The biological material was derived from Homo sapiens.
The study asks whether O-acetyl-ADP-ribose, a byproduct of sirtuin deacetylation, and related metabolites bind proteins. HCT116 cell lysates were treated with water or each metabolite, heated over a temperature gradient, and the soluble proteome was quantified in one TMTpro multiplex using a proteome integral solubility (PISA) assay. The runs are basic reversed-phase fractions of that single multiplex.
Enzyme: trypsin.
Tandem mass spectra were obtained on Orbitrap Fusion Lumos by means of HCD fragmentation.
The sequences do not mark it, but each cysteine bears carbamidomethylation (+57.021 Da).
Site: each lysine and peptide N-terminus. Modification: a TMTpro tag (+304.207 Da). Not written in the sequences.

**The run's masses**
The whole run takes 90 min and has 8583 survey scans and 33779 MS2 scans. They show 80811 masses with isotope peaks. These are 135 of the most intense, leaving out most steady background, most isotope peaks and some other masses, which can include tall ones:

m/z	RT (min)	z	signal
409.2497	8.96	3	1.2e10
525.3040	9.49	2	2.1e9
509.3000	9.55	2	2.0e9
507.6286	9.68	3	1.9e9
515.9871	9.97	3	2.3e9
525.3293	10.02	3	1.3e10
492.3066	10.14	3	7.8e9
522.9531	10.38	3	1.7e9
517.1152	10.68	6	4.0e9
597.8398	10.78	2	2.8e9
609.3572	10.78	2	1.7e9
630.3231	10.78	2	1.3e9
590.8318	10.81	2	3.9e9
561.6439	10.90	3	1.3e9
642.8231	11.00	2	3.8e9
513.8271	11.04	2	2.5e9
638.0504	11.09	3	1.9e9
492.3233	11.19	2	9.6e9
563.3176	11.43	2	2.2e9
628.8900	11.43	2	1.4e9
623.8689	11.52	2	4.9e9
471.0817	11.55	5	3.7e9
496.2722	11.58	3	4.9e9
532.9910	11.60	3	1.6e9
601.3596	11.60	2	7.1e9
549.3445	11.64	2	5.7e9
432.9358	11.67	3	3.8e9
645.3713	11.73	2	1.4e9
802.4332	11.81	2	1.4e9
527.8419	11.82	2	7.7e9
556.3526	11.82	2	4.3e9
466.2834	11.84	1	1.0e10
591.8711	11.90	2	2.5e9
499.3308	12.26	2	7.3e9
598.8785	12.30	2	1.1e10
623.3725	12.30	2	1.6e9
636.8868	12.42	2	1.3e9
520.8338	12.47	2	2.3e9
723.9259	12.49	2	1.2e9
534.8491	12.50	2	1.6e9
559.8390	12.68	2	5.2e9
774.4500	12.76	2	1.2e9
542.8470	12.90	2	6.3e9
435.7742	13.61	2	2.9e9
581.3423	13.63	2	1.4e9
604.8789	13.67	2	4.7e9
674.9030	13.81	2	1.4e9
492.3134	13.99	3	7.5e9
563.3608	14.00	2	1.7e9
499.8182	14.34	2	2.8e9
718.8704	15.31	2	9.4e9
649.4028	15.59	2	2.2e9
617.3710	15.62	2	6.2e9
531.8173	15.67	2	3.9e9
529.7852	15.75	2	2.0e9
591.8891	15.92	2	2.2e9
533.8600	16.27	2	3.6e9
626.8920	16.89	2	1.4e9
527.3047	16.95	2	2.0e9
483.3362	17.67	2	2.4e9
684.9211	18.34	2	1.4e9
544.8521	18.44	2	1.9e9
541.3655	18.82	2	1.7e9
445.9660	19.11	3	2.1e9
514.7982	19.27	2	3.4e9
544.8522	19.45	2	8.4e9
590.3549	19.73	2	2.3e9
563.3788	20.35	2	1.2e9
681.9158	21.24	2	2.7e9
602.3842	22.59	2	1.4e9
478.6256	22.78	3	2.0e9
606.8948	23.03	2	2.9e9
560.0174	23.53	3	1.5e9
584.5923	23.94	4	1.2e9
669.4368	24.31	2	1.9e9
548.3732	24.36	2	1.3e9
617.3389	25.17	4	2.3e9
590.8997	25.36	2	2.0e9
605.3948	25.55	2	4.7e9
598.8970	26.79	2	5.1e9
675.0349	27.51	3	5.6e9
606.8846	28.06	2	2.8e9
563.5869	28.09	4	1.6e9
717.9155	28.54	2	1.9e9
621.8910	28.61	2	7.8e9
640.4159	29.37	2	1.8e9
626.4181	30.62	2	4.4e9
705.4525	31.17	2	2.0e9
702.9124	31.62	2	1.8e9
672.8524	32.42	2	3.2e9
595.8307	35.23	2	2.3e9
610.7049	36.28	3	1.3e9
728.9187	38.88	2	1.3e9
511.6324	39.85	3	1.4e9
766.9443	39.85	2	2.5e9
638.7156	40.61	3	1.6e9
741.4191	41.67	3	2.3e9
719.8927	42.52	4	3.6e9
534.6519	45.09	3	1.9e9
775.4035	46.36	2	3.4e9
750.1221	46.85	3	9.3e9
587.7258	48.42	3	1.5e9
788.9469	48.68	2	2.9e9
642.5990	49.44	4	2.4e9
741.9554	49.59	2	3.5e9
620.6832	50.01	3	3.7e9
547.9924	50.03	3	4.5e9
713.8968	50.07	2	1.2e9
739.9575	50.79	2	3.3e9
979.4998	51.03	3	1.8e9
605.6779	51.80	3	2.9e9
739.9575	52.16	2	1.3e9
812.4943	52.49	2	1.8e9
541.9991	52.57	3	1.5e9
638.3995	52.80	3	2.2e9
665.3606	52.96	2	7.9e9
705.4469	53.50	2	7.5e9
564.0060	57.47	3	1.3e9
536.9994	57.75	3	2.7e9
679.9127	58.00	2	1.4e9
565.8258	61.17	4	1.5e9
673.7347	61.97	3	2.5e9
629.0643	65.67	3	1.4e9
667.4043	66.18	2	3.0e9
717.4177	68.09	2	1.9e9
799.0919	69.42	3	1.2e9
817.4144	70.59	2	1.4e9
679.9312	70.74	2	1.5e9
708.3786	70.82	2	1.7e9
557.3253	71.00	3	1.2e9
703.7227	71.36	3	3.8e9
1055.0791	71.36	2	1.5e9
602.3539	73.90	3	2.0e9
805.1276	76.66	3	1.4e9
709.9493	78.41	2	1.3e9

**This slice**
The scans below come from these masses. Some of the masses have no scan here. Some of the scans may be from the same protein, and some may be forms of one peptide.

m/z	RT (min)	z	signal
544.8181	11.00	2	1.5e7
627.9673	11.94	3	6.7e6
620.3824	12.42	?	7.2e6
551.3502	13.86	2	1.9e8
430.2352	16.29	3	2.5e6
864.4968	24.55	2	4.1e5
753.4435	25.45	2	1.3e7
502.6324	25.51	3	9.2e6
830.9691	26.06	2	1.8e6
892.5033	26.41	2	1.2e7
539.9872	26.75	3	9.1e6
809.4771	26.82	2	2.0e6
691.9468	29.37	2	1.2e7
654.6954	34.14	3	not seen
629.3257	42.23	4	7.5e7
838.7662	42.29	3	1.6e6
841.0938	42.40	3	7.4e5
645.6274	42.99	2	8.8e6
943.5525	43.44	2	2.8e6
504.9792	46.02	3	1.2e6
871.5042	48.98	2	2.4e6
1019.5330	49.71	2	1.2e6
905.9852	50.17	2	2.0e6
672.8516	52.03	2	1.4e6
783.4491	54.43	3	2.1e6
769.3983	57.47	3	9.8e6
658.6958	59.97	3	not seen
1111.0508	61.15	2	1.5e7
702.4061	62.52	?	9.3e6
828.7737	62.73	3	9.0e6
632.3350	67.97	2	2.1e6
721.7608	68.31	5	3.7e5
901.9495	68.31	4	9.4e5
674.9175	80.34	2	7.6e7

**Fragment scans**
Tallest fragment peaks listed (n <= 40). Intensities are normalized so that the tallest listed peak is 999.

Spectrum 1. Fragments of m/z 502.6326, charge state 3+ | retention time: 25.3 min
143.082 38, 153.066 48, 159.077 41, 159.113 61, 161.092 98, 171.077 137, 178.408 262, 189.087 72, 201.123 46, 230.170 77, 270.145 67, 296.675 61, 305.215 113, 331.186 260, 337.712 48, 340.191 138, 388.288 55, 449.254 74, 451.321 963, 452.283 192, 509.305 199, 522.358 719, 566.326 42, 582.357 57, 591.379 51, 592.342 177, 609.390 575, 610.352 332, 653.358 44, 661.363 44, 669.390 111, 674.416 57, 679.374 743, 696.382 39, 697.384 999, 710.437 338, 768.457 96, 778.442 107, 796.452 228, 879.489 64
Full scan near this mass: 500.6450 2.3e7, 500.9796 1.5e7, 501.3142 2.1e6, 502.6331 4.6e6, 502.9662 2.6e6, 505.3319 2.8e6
Likeliest peptide: FGTSVTSAK
Confidence: secure, 99%
Matched peaks: [(159.08, "GT internal"), (161.09, "TS-CO internal"), (171.08, "TS-H2O internal"), (189.09, "TS internal"), (201.12, "VT internal"), (305.22, "tag ion"), (451.32, "y1"), (452.28, "b1"), (509.31, "b2"), (522.36, "y2"), (582.36, "a3"), (591.38, "y3-H2O"), (592.34, "b3-H2O"), (609.39, "y3"), (610.35, "b3"), (669.39, "a4"), (679.37, "b4-H2O"), (697.38, "b4"), (710.44, "y4"), (768.46, "a5"), (778.44, "b5-H2O"), (796.45, "b5"), (879.49, "b6-H2O")]

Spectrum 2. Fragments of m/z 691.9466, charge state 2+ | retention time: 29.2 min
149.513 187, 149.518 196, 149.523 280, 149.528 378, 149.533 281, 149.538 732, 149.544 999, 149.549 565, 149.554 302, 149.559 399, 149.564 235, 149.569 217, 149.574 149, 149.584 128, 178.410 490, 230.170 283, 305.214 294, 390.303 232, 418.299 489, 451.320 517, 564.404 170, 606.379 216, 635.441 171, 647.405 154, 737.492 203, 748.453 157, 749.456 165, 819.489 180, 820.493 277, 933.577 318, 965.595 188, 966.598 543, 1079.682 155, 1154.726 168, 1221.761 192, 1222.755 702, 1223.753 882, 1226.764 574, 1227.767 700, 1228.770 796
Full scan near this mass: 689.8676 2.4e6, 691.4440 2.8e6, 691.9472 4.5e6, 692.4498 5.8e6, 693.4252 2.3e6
Likeliest peptide: ITQTALK
Confidence: secure, 98%
Matched peaks: [(305.21, "tag ion"), (390.30, "a1"), (418.30, "b1"), (451.32, "y1"), (564.40, "y2"), (635.44, "y3"), (647.41, "b3"), (748.45, "b4"), (819.49, "b5"), (965.60, "y6")]

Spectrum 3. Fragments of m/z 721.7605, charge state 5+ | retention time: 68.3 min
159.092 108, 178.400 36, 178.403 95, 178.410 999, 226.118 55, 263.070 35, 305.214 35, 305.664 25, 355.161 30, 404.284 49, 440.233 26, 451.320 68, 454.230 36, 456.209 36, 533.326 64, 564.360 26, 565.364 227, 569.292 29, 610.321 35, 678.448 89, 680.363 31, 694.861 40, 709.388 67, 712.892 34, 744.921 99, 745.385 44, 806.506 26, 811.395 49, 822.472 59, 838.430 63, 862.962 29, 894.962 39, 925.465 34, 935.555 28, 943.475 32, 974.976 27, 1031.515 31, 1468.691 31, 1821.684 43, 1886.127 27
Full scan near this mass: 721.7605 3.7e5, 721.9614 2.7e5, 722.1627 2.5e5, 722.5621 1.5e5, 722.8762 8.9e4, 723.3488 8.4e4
Likeliest peptide: VEM[Oxidation]GTSSQNDVDM[Oxidation]SWIPQETLNQINK
Confidence: probable, 90%
Matched peaks: [(159.09, "imm W"), (305.21, "tag ion"), (355.16, "PQE internal"), (404.28, "b1"), (451.32, "y1"), (456.21, "PQET internal"), (533.33, "b2"), (565.36, "y2"), (569.29, "PQETL internal"), (678.45, "y3"), (680.36, "b3"), (744.92, "y10 2+"), (806.51, "y4"), (838.43, "b5"), (925.47, "b6"), (1468.69, "b11")]

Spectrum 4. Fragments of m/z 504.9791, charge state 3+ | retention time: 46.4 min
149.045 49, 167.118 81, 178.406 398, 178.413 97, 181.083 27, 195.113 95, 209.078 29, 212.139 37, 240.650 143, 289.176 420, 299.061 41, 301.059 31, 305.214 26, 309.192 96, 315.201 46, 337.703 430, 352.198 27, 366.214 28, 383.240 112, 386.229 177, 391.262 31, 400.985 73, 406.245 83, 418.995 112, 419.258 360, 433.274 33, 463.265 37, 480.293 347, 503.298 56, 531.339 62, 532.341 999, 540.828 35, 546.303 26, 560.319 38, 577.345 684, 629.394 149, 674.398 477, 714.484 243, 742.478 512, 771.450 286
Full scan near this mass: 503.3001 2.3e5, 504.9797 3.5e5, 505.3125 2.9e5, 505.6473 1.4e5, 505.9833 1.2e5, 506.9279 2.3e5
Likeliest peptide: NLPLPPPPPPR[Methyl]
Confidence: probable, 85%
Matched peaks: [(167.12, "PP-CO internal"), (195.11, "PP internal"), (240.65, "y4 2+"), (289.18, "y5 2+"), (305.21, "tag ion"), (337.70, "y6 2+"), (366.21, "y3-NH3"), (383.24, "y3"), (386.23, "y7 2+"), (391.26, "a1"), (419.26, "b1"), (463.27, "y4-NH3"), (480.29, "y4"), (532.34, "b2"), (560.32, "y5-NH3"), (577.35, "y5"), (629.39, "b3"), (674.40, "y6"), (714.48, "a4"), (742.48, "b4"), (771.45, "y7")]

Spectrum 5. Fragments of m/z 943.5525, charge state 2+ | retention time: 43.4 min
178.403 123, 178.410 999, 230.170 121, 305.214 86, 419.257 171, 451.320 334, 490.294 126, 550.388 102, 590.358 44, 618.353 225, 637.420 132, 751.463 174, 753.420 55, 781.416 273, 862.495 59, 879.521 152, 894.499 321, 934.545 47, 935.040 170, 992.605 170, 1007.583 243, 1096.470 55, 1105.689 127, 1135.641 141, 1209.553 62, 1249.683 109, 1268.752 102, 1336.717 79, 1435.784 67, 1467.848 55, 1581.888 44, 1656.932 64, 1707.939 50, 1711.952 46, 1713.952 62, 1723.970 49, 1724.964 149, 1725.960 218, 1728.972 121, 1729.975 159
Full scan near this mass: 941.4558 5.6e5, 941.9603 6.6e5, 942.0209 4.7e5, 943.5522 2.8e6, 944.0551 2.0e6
Likeliest peptide: NAQYLLQNSVK
Confidence: secure, 99%
Matched peaks: [(305.21, "tag ion"), (419.26, "b1"), (451.32, "y1"), (490.29, "b2"), (550.39, "y2"), (590.36, "a3"), (618.35, "b3"), (637.42, "y3"), (751.46, "y4"), (753.42, "a4"), (781.42, "b4"), (862.50, "y5-NH3"), (879.52, "y5"), (894.50, "b5"), (934.55, "precursor-H2O 2+"), (935.04, "precursor-NH3 2+"), (992.61, "y6"), (1007.58, "b6"), (1105.69, "y7"), (1135.64, "b7"), (1249.68, "b8"), (1268.75, "y8"), (1336.72, "b9"), (1435.78, "b10"), (1467.85, "y10")]

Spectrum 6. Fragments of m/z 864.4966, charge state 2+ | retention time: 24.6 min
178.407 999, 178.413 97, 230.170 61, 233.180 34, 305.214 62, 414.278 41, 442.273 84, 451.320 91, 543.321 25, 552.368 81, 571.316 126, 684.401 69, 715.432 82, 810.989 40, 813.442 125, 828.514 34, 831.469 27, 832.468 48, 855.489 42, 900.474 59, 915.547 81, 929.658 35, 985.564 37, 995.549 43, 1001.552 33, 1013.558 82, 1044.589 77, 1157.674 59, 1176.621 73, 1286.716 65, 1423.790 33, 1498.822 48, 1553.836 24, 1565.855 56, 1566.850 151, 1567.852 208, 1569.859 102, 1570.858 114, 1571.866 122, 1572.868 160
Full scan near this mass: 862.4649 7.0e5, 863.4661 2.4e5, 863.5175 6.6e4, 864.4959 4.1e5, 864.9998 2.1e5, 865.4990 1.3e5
Likeliest peptide: HEIESLYTK
Confidence: secure, 99%
Matched peaks: [(305.21, "tag ion"), (414.28, "a1"), (442.27, "b1"), (451.32, "y1"), (543.32, "a2"), (552.37, "y2"), (571.32, "b2"), (684.40, "b3"), (715.43, "y3"), (813.44, "b4"), (828.51, "y4"), (855.49, "precursor-H2O 2+"), (900.47, "b5"), (915.55, "y5"), (985.56, "a6"), (995.55, "b6-H2O"), (1013.56, "b6"), (1044.59, "y6"), (1157.67, "y7"), (1176.62, "b7"), (1286.72, "y8")]

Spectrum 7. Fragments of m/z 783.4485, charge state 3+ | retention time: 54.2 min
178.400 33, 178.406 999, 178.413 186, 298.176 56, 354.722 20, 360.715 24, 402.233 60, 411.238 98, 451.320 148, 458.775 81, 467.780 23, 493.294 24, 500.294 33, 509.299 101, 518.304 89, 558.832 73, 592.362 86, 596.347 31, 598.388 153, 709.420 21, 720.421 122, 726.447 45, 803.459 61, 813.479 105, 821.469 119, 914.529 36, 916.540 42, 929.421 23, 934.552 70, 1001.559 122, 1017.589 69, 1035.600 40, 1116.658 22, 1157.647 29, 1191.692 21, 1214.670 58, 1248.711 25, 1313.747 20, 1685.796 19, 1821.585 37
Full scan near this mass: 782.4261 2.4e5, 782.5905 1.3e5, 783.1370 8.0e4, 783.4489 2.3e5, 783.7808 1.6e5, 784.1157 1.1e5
Likeliest peptide: STVQTITVGGVSTSQFK
Confidence: secure, 99%
Matched peaks: [(451.32, "y1"), (493.29, "b2"), (592.36, "b3"), (598.39, "y2"), (709.42, "y3-NH3"), (720.42, "b4"), (726.45, "y3"), (803.46, "b5-H2O"), (813.48, "y4"), (821.47, "b5"), (914.53, "y5"), (916.54, "b6-H2O"), (934.55, "b6"), (1001.56, "y6"), (1017.59, "b7-H2O"), (1035.60, "b7"), (1116.66, "b8-H2O"), (1157.65, "y8"), (1191.69, "b9"), (1214.67, "y9"), (1248.71, "b10"), (1313.75, "y10")]

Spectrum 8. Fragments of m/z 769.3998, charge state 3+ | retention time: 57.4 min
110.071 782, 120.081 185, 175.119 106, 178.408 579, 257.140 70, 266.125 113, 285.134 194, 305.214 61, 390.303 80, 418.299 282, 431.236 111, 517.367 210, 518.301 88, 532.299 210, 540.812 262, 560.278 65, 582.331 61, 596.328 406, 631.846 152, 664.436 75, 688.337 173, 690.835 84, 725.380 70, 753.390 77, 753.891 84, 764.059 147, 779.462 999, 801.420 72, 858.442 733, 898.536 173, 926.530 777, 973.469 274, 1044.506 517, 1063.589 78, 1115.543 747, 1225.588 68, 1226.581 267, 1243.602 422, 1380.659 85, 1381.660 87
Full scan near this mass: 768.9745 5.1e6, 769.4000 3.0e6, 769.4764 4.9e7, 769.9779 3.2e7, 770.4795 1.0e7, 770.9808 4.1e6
Likeliest peptide: IVFDFHQAADGIQEQQR
Confidence: secure, 99%
Matched peaks: [(110.07, "imm H"), (120.08, "imm F"), (175.12, "y1"), (257.14, "FH-CO internal"), (266.13, "HQ internal"), (285.13, "FH internal"), (305.21, "tag ion"), (390.30, "a1"), (418.30, "b1"), (431.24, "y3"), (517.37, "b2"), (532.30, "b6 2+"), (560.28, "y4"), (596.33, "b7 2+"), (631.85, "b8 2+"), (664.44, "b3"), (688.34, "y5"), (690.84, "y12 2+"), (753.39, "b11 2+"), (753.89, "b11 2+ 13C"), (779.46, "b4"), (801.42, "y6"), (858.44, "y7"), (898.54, "a5"), (926.53, "b5"), (973.47, "y8"), (1044.51, "y9"), (1063.59, "b6"), (1115.54, "y10"), (1225.59, "y11-H2O"), (1226.58, "y11-NH3"), (1243.60, "y11"), (1380.66, "y12"), (1381.66, "y12 13C")]

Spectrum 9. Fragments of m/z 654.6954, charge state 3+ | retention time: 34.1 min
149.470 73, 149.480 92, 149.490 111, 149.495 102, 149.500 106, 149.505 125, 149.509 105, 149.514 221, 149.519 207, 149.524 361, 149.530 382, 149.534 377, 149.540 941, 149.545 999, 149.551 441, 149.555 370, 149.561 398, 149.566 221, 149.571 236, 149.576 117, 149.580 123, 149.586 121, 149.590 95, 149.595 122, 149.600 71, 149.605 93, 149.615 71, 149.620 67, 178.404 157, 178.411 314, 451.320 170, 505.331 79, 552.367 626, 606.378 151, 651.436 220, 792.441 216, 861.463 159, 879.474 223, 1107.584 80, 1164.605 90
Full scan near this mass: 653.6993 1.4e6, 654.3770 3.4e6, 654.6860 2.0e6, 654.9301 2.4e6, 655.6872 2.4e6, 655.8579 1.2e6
Likeliest peptide: SLTGESLN[Deamidated]GM[Oxidation]VTK
Confidence: secure, 98%
Matched peaks: [(451.32, "y1"), (505.33, "b2"), (552.37, "y2"), (606.38, "b3"), (651.44, "y3"), (792.44, "b5"), (861.46, "b6-H2O"), (879.47, "b6"), (1107.58, "b8"), (1164.61, "b9")]

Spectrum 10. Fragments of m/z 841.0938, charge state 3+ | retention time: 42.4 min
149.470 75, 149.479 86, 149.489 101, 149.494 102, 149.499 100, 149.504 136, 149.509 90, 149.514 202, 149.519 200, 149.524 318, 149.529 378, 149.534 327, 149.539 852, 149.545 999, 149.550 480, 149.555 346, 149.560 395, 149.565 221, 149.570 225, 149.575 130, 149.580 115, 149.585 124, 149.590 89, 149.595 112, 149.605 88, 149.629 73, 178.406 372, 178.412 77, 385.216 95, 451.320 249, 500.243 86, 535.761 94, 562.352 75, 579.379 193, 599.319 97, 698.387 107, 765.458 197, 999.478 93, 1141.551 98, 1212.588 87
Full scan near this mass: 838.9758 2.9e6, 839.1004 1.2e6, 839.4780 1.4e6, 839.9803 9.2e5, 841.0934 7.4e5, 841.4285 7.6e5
Likeliest peptide: FM[Oxidation]VADDAAAGSGGSAQWQK
Confidence: probable, 90%
Matched peaks: [(451.32, "y1"), (562.35, "y2-NH3"), (579.38, "y2"), (599.32, "b2"), (698.39, "b3"), (765.46, "y3"), (999.48, "b6"), (1141.55, "b8"), (1212.59, "b9")]

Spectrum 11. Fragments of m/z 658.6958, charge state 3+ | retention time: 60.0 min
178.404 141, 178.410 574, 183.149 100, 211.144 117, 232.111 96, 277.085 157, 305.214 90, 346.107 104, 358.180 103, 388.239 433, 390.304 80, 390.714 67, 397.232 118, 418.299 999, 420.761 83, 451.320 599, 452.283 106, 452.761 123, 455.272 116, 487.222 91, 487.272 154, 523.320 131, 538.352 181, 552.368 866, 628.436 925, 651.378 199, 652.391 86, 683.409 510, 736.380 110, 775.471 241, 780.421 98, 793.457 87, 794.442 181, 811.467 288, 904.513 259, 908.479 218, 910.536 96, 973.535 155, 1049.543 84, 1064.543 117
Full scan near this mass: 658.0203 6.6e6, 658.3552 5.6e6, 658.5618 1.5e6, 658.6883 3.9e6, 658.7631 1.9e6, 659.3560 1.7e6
Likeliest peptide: LPLM[Oxidation]ECVQMTK
Confidence: secure, 99%
Matched peaks: [(183.15, "PL-CO internal"), (211.14, "PL internal"), (277.09, "M[Oxidation]E internal"), (305.21, "tag ion"), (358.18, "PLM[Oxidation] internal"), (390.30, "a1"), (397.23, "y4-H2O 2+"), (418.30, "b1"), (451.32, "y1"), (487.22, "PLM[Oxidation]E internal"), (552.37, "y2"), (628.44, "b3"), (683.41, "y3"), (775.47, "b4"), (793.46, "y4-H2O"), (794.44, "y4-NH3"), (811.47, "y4"), (904.51, "b5"), (910.54, "y5"), (1064.54, "b6")]

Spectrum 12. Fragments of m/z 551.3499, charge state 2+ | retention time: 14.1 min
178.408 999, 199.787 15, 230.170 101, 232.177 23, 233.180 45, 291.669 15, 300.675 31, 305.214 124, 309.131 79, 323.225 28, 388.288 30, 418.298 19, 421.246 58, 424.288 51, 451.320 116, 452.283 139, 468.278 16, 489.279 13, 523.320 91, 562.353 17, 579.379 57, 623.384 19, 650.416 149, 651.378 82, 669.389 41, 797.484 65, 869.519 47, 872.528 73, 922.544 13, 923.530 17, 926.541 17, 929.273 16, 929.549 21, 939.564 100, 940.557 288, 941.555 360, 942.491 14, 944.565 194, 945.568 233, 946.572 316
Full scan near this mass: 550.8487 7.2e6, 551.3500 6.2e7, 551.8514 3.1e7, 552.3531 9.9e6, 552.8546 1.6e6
Likeliest peptide: no peptide assigned

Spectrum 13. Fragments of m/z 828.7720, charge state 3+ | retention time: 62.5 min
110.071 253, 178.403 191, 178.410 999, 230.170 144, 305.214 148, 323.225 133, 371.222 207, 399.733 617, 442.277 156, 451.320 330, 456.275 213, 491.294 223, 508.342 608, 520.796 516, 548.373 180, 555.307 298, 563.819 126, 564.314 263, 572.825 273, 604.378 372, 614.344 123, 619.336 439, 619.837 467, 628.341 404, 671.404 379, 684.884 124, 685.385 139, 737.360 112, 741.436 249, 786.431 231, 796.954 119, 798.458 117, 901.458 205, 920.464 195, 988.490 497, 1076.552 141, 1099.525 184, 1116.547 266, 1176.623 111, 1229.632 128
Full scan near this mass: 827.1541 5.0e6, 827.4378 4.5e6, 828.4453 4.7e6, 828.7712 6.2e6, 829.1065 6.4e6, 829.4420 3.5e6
Likeliest peptide: WLHGLESQIQSDDYGK
Confidence: secure, 99%
Matched peaks: [(110.07, "imm H"), (305.21, "tag ion"), (371.22, "b3 2+"), (399.73, "b4 2+"), (451.32, "y1"), (456.28, "b5 2+"), (491.29, "b1"), (508.34, "y2"), (520.80, "b6 2+"), (555.31, "b7-H2O 2+"), (564.31, "b7 2+"), (604.38, "b2"), (619.34, "b8-H2O 2+"), (619.84, "b8-H2O 2+ 13C"), (628.34, "b8 2+"), (671.40, "y3"), (684.88, "b9 2+"), (685.39, "b9 2+ 13C"), (741.44, "b3"), (786.43, "y4"), (798.46, "b4"), (901.46, "y5"), (988.49, "y6"), (1099.53, "y7-NH3"), (1116.55, "y7"), (1229.63, "y8")]

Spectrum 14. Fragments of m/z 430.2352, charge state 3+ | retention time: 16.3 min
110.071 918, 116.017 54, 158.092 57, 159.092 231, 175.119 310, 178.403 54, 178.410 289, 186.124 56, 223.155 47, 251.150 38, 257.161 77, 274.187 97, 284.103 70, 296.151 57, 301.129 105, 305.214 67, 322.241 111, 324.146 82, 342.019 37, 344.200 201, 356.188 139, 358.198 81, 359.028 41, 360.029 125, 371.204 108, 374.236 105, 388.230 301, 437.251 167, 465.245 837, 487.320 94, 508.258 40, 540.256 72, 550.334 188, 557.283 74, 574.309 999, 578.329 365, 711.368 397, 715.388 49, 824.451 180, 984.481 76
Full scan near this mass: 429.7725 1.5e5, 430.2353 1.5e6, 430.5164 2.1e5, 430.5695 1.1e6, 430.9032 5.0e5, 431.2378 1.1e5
Likeliest peptide: CLHWNVR
Confidence: secure, 99%
Matched peaks: [(110.07, "imm H"), (158.09, "y1-NH3"), (159.09, "imm W"), (175.12, "y1"), (223.16, "LH-CO internal"), (251.15, "LH internal"), (257.16, "y2-NH3"), (274.19, "y2"), (296.15, "HW-CO internal"), (301.13, "WN internal"), (305.21, "tag ion"), (324.15, "HW internal"), (356.19, "y5 2+"), (358.20, "b3 2+"), (371.20, "y3-NH3"), (388.23, "y3"), (437.25, "a1"), (465.25, "b1"), (508.26, "b5 2+"), (550.33, "a2"), (557.28, "y4-NH3"), (574.31, "y4"), (578.33, "b2"), (711.37, "y5"), (715.39, "b3"), (824.45, "y6")]

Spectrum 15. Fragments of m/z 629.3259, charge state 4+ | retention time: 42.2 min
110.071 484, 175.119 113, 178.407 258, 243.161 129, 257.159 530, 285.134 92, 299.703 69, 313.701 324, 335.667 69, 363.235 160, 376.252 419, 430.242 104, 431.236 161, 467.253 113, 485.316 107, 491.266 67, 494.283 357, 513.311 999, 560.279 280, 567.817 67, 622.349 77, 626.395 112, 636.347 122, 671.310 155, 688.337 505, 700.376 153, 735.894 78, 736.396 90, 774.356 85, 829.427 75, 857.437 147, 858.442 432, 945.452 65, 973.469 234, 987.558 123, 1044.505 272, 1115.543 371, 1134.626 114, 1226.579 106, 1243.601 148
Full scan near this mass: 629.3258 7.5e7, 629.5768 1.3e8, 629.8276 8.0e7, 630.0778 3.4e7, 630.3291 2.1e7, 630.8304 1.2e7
Relative to scan 8, this peptide measures about 208.10 Da heavier. Shared peaks include scan 8's y3, y4, y5, y7, y8, y9, y10 and y11. Shifted by that mass, divided by the ion's charge: scan 8's b1 to 626.40 (b3 here), b4 to 987.56 (b6 here), b5 to 1134.63 (b7 here), b6 2+ to 636.35 (b8 2+ here), b7 2+ to 700.38 (b9 2+ here).
Likeliest peptide: AHIVFDFHQAADGIQEQQR
Confidence: secure, 99%
Matched peaks: [(110.07, "imm H"), (175.12, "y1"), (257.16, "b2 2+"), (285.13, "FH internal"), (313.70, "b3 2+"), (335.67, "y5-H2O 2+"), (363.24, "b4 2+"), (376.25, "b1"), (431.24, "y3"), (467.25, "b9 3+"), (485.32, "a2"), (494.28, "b6 2+"), (513.31, "b2"), (560.28, "y4"), (567.82, "b7 2+"), (626.40, "b3"), (636.35, "b8 2+"), (671.31, "y5-NH3"), (688.34, "y5"), (700.38, "b9 2+"), (735.89, "b10 2+"), (736.40, "b10 2+ 13C"), (857.44, "b13 2+"), (858.44, "y7"), (973.47, "y8"), (987.56, "b6"), (1044.51, "y9"), (1115.54, "y10"), (1134.63, "b7"), (1226.58, "y11-NH3"), (1243.60, "y11")]

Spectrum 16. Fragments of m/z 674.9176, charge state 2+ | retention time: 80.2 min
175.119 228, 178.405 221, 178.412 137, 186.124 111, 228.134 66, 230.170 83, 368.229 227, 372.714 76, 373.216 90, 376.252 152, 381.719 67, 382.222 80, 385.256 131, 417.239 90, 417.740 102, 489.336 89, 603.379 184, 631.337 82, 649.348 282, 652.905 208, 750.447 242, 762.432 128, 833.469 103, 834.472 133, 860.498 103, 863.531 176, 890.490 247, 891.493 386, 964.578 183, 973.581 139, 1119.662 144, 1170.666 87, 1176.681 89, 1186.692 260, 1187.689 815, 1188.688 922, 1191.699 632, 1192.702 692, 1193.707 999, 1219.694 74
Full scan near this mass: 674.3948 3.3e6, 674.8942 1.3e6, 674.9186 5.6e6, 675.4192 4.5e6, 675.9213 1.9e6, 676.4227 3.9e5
Likeliest peptide: ALNFLTPLR
Confidence: secure, 99%
Matched peaks: [(175.12, "y1"), (368.23, "y3-NH3"), (376.25, "b1"), (385.26, "y3"), (489.34, "b2"), (603.38, "b3"), (750.45, "b4"), (860.50, "y7"), (863.53, "b5"), (964.58, "b6"), (973.58, "y8")]

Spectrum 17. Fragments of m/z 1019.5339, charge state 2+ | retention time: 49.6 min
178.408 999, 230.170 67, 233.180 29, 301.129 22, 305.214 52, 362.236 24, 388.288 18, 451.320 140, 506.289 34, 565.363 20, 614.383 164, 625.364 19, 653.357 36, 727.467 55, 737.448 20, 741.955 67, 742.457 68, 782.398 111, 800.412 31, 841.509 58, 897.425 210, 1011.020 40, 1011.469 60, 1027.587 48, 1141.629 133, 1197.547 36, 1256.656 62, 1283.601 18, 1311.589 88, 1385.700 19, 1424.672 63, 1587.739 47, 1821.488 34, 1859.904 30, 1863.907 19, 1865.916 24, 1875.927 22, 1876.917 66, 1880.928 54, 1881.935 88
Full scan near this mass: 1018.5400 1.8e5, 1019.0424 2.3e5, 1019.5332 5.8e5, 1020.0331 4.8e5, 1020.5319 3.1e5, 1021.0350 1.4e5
Likeliest peptide: GGSFEN[Deamidated]NWNIYK
Confidence: secure, 99%
Matched peaks: [(301.13, "NW internal"), (305.21, "tag ion"), (362.24, "b1"), (451.32, "y1"), (506.29, "b3"), (614.38, "y2"), (625.36, "a4"), (653.36, "b4"), (727.47, "y3"), (782.40, "b5"), (841.51, "y4"), (897.43, "b6"), (1011.02, "precursor-NH3 2+"), (1011.47, "b7"), (1027.59, "y5"), (1141.63, "y6"), (1197.55, "b8"), (1256.66, "y7"), (1283.60, "a9"), (1311.59, "b9"), (1385.70, "y8"), (1424.67, "b10"), (1587.74, "b11")]

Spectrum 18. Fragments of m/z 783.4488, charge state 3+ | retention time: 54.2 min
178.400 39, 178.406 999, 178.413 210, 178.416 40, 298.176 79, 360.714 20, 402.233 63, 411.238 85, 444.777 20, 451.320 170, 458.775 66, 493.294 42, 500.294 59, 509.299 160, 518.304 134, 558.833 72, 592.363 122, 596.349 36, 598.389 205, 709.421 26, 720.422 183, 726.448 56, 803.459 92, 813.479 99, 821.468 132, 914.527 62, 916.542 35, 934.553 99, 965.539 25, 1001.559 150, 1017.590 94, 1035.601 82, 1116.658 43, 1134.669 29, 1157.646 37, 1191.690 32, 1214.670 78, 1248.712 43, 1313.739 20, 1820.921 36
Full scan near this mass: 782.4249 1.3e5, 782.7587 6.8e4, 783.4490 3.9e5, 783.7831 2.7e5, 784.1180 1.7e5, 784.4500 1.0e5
The same precursor as scan 7 and at about the same time. Recurring here: scan 7's y2, y3, y4, y5, y6, y8, y9 and y10.
Likeliest peptide: STVQTITVGGVSTSQFK
Confidence: secure, 99%
Matched peaks: [(451.32, "y1"), (493.29, "b2"), (592.36, "b3"), (598.39, "y2"), (709.42, "y3-NH3"), (720.42, "b4"), (726.45, "y3"), (803.46, "b5-H2O"), (813.48, "y4"), (821.47, "b5"), (914.53, "y5"), (916.54, "b6-H2O"), (934.55, "b6"), (1001.56, "y6"), (1017.59, "b7-H2O"), (1035.60, "b7"), (1116.66, "b8-H2O"), (1134.67, "b8"), (1157.65, "y8"), (1191.69, "b9"), (1214.67, "y9"), (1248.71, "b10"), (1313.74, "y10")]

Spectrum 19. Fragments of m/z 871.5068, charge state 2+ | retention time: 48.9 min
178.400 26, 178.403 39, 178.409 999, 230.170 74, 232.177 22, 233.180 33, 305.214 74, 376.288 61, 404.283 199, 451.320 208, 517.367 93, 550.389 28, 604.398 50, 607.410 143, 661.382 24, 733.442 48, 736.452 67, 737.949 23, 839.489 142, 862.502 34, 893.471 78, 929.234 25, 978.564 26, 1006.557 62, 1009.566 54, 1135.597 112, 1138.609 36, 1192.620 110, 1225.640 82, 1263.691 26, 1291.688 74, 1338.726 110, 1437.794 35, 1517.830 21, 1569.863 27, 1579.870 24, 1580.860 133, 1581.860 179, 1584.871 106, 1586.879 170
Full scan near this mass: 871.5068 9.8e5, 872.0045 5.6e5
Likeliest peptide: VLSECIEGVK
Confidence: secure, 99%
Matched peaks: [(305.21, "tag ion"), (376.29, "a1"), (404.28, "b1"), (451.32, "y1"), (517.37, "b2"), (550.39, "y2"), (604.40, "b3"), (607.41, "y3"), (733.44, "b4"), (736.45, "y4"), (862.50, "precursor-H2O 2+"), (893.47, "b5"), (978.56, "a6"), (1006.56, "b6"), (1009.57, "y6"), (1135.60, "b7"), (1138.61, "y7"), (1192.62, "b8"), (1225.64, "y8"), (1263.69, "a9"), (1291.69, "b9"), (1338.73, "y9")]

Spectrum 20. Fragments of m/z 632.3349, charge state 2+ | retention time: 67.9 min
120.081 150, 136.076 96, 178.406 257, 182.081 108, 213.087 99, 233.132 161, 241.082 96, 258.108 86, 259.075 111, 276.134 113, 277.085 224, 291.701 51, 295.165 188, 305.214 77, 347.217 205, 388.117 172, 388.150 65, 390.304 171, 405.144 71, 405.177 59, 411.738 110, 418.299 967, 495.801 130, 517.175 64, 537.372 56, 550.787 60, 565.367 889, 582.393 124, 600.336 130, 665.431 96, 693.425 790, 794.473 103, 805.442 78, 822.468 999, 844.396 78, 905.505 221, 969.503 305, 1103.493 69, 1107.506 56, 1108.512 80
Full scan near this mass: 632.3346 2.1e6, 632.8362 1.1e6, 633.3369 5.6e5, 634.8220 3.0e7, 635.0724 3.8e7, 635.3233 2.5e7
Likeliest peptide: IFQEM[Oxidation]LY
Confidence: secure, 99%
Matched peaks: [(120.08, "imm F"), (136.08, "imm Y"), (182.08, "y1"), (258.11, "QE internal"), (259.08, "EM[Oxidation]-H2O internal"), (276.13, "FQ internal"), (277.09, "EM[Oxidation] internal"), (295.17, "y2"), (305.21, "tag ion"), (390.30, "a1"), (405.14, "QEM[Oxidation] internal"), (405.18, "FQE internal"), (418.30, "b1"), (537.37, "a2"), (565.37, "b2"), (600.34, "precursor-CH4SO 2+"), (665.43, "a3"), (693.43, "b3"), (794.47, "a4"), (805.44, "b4-NH3"), (822.47, "b4"), (905.51, "b5-CH4SO"), (969.50, "b5")]

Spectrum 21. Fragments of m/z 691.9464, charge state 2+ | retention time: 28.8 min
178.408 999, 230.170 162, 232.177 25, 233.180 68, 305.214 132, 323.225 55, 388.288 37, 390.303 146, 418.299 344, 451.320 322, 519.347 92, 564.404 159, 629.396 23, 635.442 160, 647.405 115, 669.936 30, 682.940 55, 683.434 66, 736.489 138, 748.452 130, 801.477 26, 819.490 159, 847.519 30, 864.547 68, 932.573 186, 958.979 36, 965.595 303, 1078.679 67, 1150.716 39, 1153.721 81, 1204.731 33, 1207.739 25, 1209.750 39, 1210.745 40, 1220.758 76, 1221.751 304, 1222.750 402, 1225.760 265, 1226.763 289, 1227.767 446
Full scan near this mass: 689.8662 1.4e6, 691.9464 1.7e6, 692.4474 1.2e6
Same precursor as scan 2 and at about the same time. Recurring here: that scan's b1, b3, b4, b5, y1, y2, y3 and y6.
Likeliest peptide: ITQTALK
Confidence: secure, 99%
Matched peaks: [(305.21, "tag ion"), (390.30, "a1"), (418.30, "b1"), (451.32, "y1"), (519.35, "b2"), (564.40, "y2"), (629.40, "b3-H2O"), (635.44, "y3"), (647.41, "b3"), (682.94, "precursor-H2O 2+"), (683.43, "precursor-NH3 2+"), (736.49, "y4"), (748.45, "b4"), (801.48, "b5-H2O"), (819.49, "b5"), (847.52, "y5-NH3"), (864.55, "y5"), (932.57, "b6"), (965.60, "y6")]

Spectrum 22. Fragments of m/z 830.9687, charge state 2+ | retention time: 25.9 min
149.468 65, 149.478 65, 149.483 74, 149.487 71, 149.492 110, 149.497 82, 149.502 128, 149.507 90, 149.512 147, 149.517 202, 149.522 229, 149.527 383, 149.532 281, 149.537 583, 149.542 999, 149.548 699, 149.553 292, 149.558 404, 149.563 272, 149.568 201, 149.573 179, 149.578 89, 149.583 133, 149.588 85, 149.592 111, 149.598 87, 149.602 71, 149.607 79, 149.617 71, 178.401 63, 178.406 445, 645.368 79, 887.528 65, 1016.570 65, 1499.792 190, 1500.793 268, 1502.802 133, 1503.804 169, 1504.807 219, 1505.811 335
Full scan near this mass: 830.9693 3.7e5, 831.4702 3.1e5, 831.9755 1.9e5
Likeliest peptide: none found

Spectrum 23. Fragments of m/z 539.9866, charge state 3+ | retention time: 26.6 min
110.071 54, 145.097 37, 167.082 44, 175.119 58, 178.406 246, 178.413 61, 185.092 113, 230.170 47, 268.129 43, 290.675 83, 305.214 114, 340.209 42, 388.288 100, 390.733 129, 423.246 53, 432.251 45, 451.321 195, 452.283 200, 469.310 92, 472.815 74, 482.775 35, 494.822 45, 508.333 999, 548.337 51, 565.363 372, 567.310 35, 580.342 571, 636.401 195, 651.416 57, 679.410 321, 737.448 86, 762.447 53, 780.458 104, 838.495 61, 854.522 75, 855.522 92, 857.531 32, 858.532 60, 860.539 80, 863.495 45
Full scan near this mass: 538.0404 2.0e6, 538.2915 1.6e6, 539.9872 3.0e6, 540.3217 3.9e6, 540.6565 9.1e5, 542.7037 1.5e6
Likeliest peptide: FQVTTTANK
Confidence: secure, 99%
Matched peaks: [(305.21, "tag ion"), (451.32, "y1"), (452.28, "b1"), (548.34, "y2-NH3"), (565.36, "y2"), (580.34, "b2"), (636.40, "y3"), (651.42, "a3"), (679.41, "b3"), (737.45, "y4"), (762.45, "b4-H2O"), (780.46, "b4"), (838.50, "y5"), (863.50, "b5-H2O")]

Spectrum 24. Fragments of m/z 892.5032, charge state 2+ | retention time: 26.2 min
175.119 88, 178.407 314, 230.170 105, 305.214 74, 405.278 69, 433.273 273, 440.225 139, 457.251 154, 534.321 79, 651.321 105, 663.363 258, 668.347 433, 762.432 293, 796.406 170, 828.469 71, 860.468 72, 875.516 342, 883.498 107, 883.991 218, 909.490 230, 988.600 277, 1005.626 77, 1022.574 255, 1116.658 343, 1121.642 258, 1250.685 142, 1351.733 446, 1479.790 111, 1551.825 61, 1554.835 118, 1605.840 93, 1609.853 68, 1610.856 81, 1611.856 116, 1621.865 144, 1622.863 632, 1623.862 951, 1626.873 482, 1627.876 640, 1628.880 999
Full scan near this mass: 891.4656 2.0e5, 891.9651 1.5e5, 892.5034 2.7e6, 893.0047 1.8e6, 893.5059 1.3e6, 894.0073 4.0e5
Likeliest peptide: QTEVLLQPNPNAR
Confidence: secure, 99%
Matched peaks: [(175.12, "y1"), (305.21, "tag ion"), (405.28, "a1"), (433.27, "b1"), (440.23, "y4-NH3"), (457.25, "y4"), (534.32, "b2"), (651.32, "y6-NH3"), (663.36, "b3"), (668.35, "y6"), (762.43, "b4"), (796.41, "y7"), (875.52, "b5"), (883.50, "precursor-H2O 2+"), (883.99, "precursor-NH3 2+"), (909.49, "y8"), (988.60, "b6"), (1022.57, "y9"), (1116.66, "b7"), (1121.64, "y10"), (1250.69, "y11"), (1351.73, "y12")]

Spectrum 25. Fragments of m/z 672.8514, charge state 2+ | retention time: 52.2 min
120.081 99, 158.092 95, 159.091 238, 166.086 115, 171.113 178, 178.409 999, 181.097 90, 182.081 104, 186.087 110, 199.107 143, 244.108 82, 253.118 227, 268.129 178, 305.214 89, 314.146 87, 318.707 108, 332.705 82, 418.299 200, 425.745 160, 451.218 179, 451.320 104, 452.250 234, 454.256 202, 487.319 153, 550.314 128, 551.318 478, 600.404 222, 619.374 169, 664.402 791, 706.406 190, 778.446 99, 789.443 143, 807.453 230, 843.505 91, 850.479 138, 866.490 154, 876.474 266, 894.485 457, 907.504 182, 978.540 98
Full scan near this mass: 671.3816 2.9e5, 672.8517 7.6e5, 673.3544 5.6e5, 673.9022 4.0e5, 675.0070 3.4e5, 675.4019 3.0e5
Likeliest peptide: M[Oxidation]VIWGANAY
Confidence: secure, 99%
Matched peaks: [(159.09, "imm W"), (182.08, "y1"), (253.12, "y2"), (305.21, "tag ion"), (314.15, "GANA internal"), (452.25, "b1"), (487.32, "b2-CH4SO"), (551.32, "b2"), (600.40, "b3-CH4SO"), (664.40, "b3"), (843.51, "b5-CH4SO"), (850.48, "b4"), (907.50, "b5"), (978.54, "b6")]

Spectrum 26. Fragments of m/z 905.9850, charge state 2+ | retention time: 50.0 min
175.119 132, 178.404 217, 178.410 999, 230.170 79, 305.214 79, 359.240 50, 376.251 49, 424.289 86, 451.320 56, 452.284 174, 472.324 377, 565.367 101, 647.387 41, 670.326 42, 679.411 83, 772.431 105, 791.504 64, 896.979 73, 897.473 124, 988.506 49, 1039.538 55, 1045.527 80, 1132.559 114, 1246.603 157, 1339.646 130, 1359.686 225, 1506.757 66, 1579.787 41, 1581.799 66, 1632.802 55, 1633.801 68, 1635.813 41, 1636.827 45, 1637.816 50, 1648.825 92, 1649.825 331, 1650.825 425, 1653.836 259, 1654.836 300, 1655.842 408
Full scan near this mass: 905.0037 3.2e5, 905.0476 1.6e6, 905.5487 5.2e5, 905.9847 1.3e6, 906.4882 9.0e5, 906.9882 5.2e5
Likeliest peptide: FLNSGSEANDLALR
Confidence: secure, 99%
Matched peaks: [(175.12, "y1"), (305.21, "tag ion"), (359.24, "y3"), (424.29, "a1"), (452.28, "b1"), (472.32, "y4"), (565.37, "b2"), (679.41, "b3"), (772.43, "y7"), (896.98, "precursor-H2O 2+"), (897.47, "precursor-NH3 2+"), (988.51, "y9"), (1039.54, "b7"), (1045.53, "y10"), (1132.56, "y11"), (1246.60, "y12"), (1339.65, "b10"), (1359.69, "y13")]

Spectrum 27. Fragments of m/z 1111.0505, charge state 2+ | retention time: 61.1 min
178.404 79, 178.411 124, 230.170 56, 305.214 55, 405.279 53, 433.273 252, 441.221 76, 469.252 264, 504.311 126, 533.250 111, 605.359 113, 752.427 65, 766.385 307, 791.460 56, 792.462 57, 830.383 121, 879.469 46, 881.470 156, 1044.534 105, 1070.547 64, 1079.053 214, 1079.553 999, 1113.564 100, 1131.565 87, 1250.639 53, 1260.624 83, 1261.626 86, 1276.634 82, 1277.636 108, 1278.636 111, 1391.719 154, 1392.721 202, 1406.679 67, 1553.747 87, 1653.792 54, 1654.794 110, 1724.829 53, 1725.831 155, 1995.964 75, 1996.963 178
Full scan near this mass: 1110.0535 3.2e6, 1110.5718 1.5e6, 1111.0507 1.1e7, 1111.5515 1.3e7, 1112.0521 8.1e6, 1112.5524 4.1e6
Likeliest peptide: QATFEYSFIPAEPM[Oxidation]GGR
Confidence: probable, 95%
Matched peaks: [(305.21, "tag ion"), (405.28, "a1"), (433.27, "b1"), (469.25, "y5-CH4SO"), (504.31, "b2"), (533.25, "y5"), (605.36, "b3"), (752.43, "b4"), (766.39, "y8-CH4SO"), (830.38, "y8"), (879.47, "y9-CH4SO"), (881.47, "b5"), (1044.53, "b6"), (1079.05, "precursor-CH4SO 2+"), (1113.56, "b7-H2O"), (1131.57, "b7"), (1250.64, "a8"), (1260.62, "b8-H2O"), (1261.63, "b8-H2O 13C"), (1276.63, "y12-CH4SO"), (1277.64, "y12-CH4SO 13C"), (1278.64, "b8"), (1391.72, "b9"), (1392.72, "b9 13C"), (1653.79, "y15-CH4SO"), (1724.83, "y16-CH4SO")]

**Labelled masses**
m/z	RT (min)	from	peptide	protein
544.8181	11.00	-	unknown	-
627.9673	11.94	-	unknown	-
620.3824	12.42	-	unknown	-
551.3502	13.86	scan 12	unknown	-
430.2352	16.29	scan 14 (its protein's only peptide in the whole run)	CLHWNVR	NADK (rests on one peptide)
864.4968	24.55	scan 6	HEIESLYTK	WNK1
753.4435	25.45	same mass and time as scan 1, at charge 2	FGTSVTSAK	BPHL
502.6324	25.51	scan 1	FGTSVTSAK	BPHL
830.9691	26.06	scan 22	unknown	-
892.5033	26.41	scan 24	QTEVLLQPNPNAR	SH3GLB1
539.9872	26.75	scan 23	FQVTTTANK	WNK1
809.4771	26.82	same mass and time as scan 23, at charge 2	FQVTTTANK	WNK1
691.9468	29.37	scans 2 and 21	ITQTALK	LPCAT2
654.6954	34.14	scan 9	SLTGESLN[Deamidated]GM[Oxidation]VTK	HELZ
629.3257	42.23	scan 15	AHIVFDFHQAADGIQEQQR	ADSS2
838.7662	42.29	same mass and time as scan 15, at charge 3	AHIVFDFHQAADGIQEQQR	ADSS2
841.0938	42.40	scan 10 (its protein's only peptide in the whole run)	FM[Oxidation]VADDAAAGSGGSAQWQK	SH2B2 (rests on one peptide)
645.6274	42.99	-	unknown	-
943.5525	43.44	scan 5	NAQYLLQNSVK	HNRNPK
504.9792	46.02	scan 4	NLPLPPPPPPR[Methyl]	HNRNPK
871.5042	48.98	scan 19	VLSECIEGVK	HELZ
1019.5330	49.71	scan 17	GGSFEN[Deamidated]NWNIYK	PFKL
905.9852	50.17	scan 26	FLNSGSEANDLALR	PHYKPL
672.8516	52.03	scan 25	M[Oxidation]VIWGANAY	BPHL
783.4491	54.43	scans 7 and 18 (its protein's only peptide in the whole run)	STVQTITVGGVSTSQFK	LIN54 (rests on one peptide)
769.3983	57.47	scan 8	IVFDFHQAADGIQEQQR	ADSS2
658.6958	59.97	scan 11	LPLM[Oxidation]ECVQMTK	PFKL
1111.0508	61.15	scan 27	QATFEYSFIPAEPM[Oxidation]GGR	SSR1
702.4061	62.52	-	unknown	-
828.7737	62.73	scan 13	WLHGLESQIQSDDYGK	SPTBN1
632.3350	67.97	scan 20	IFQEM[Oxidation]LY	SPTBN1
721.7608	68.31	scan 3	VEM[Oxidation]GTSSQNDVDM[Oxidation]SWIPQETLNQINK	SSR1
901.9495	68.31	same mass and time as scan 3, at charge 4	VEM[Oxidation]GTSSQNDVDM[Oxidation]SWIPQETLNQINK	SSR1
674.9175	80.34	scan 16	ALNFLTPLR	SH3GLB1

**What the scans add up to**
- Scans 1 and 25: 2 peptides of Serine hydrolase BPHL (BPHL, Q86WA6). These scans cover residues 35-43 and 159-167 of its 291 residues.
- Scans 3 and 27: 2 peptides of Translocon-associated protein subunit alpha (SSR1, P43307). These scans cover residues 151-167 and 241-266 of its 286 residues.
- Scans 4 and 5: 2 peptides of Heterogeneous nuclear ribonucleoprotein K (HNRNPK, P61978). These scans cover residues 306-316 and 446-456 of its 463 residues.
- Scans 6 and 23: 2 peptides of Serine/threonine-protein kinase WNK1 (WNK1, Q9H4A3). These scans cover residues 1946-1954 and 2096-2104 of its 2382 residues.
- Scans 8 and 15: 2 peptides of Adenylosuccinate synthetase isozyme 2 (ADSS2, P30520). These scans cover residues 133-151 of its 456 residues.
- Scans 9 and 19: 2 peptides of Probable helicase with zinc finger domain (HELZ, P42694). These scans cover residues 118-130 and 252-261 of its 1942 residues.
- Scans 11 and 17: 2 peptides of ATP-dependent 6-phosphofructokinase, liver type (PFKL, P17858). These scans cover residues 346-356 and 375-386 of its 780 residues.
- Scans 13 and 20: 2 peptides of Spectrin beta chain, non-erythrocytic 1 (SPTBN1, Q01082). These scans cover residues 533-539 and 1395-1410 of its 2364 residues.
- Scans 16 and 24: 2 peptides of Endophilin-B1 (SH3GLB1, Q9Y371). These scans cover residues 62-74 and 140-148 of its 365 residues.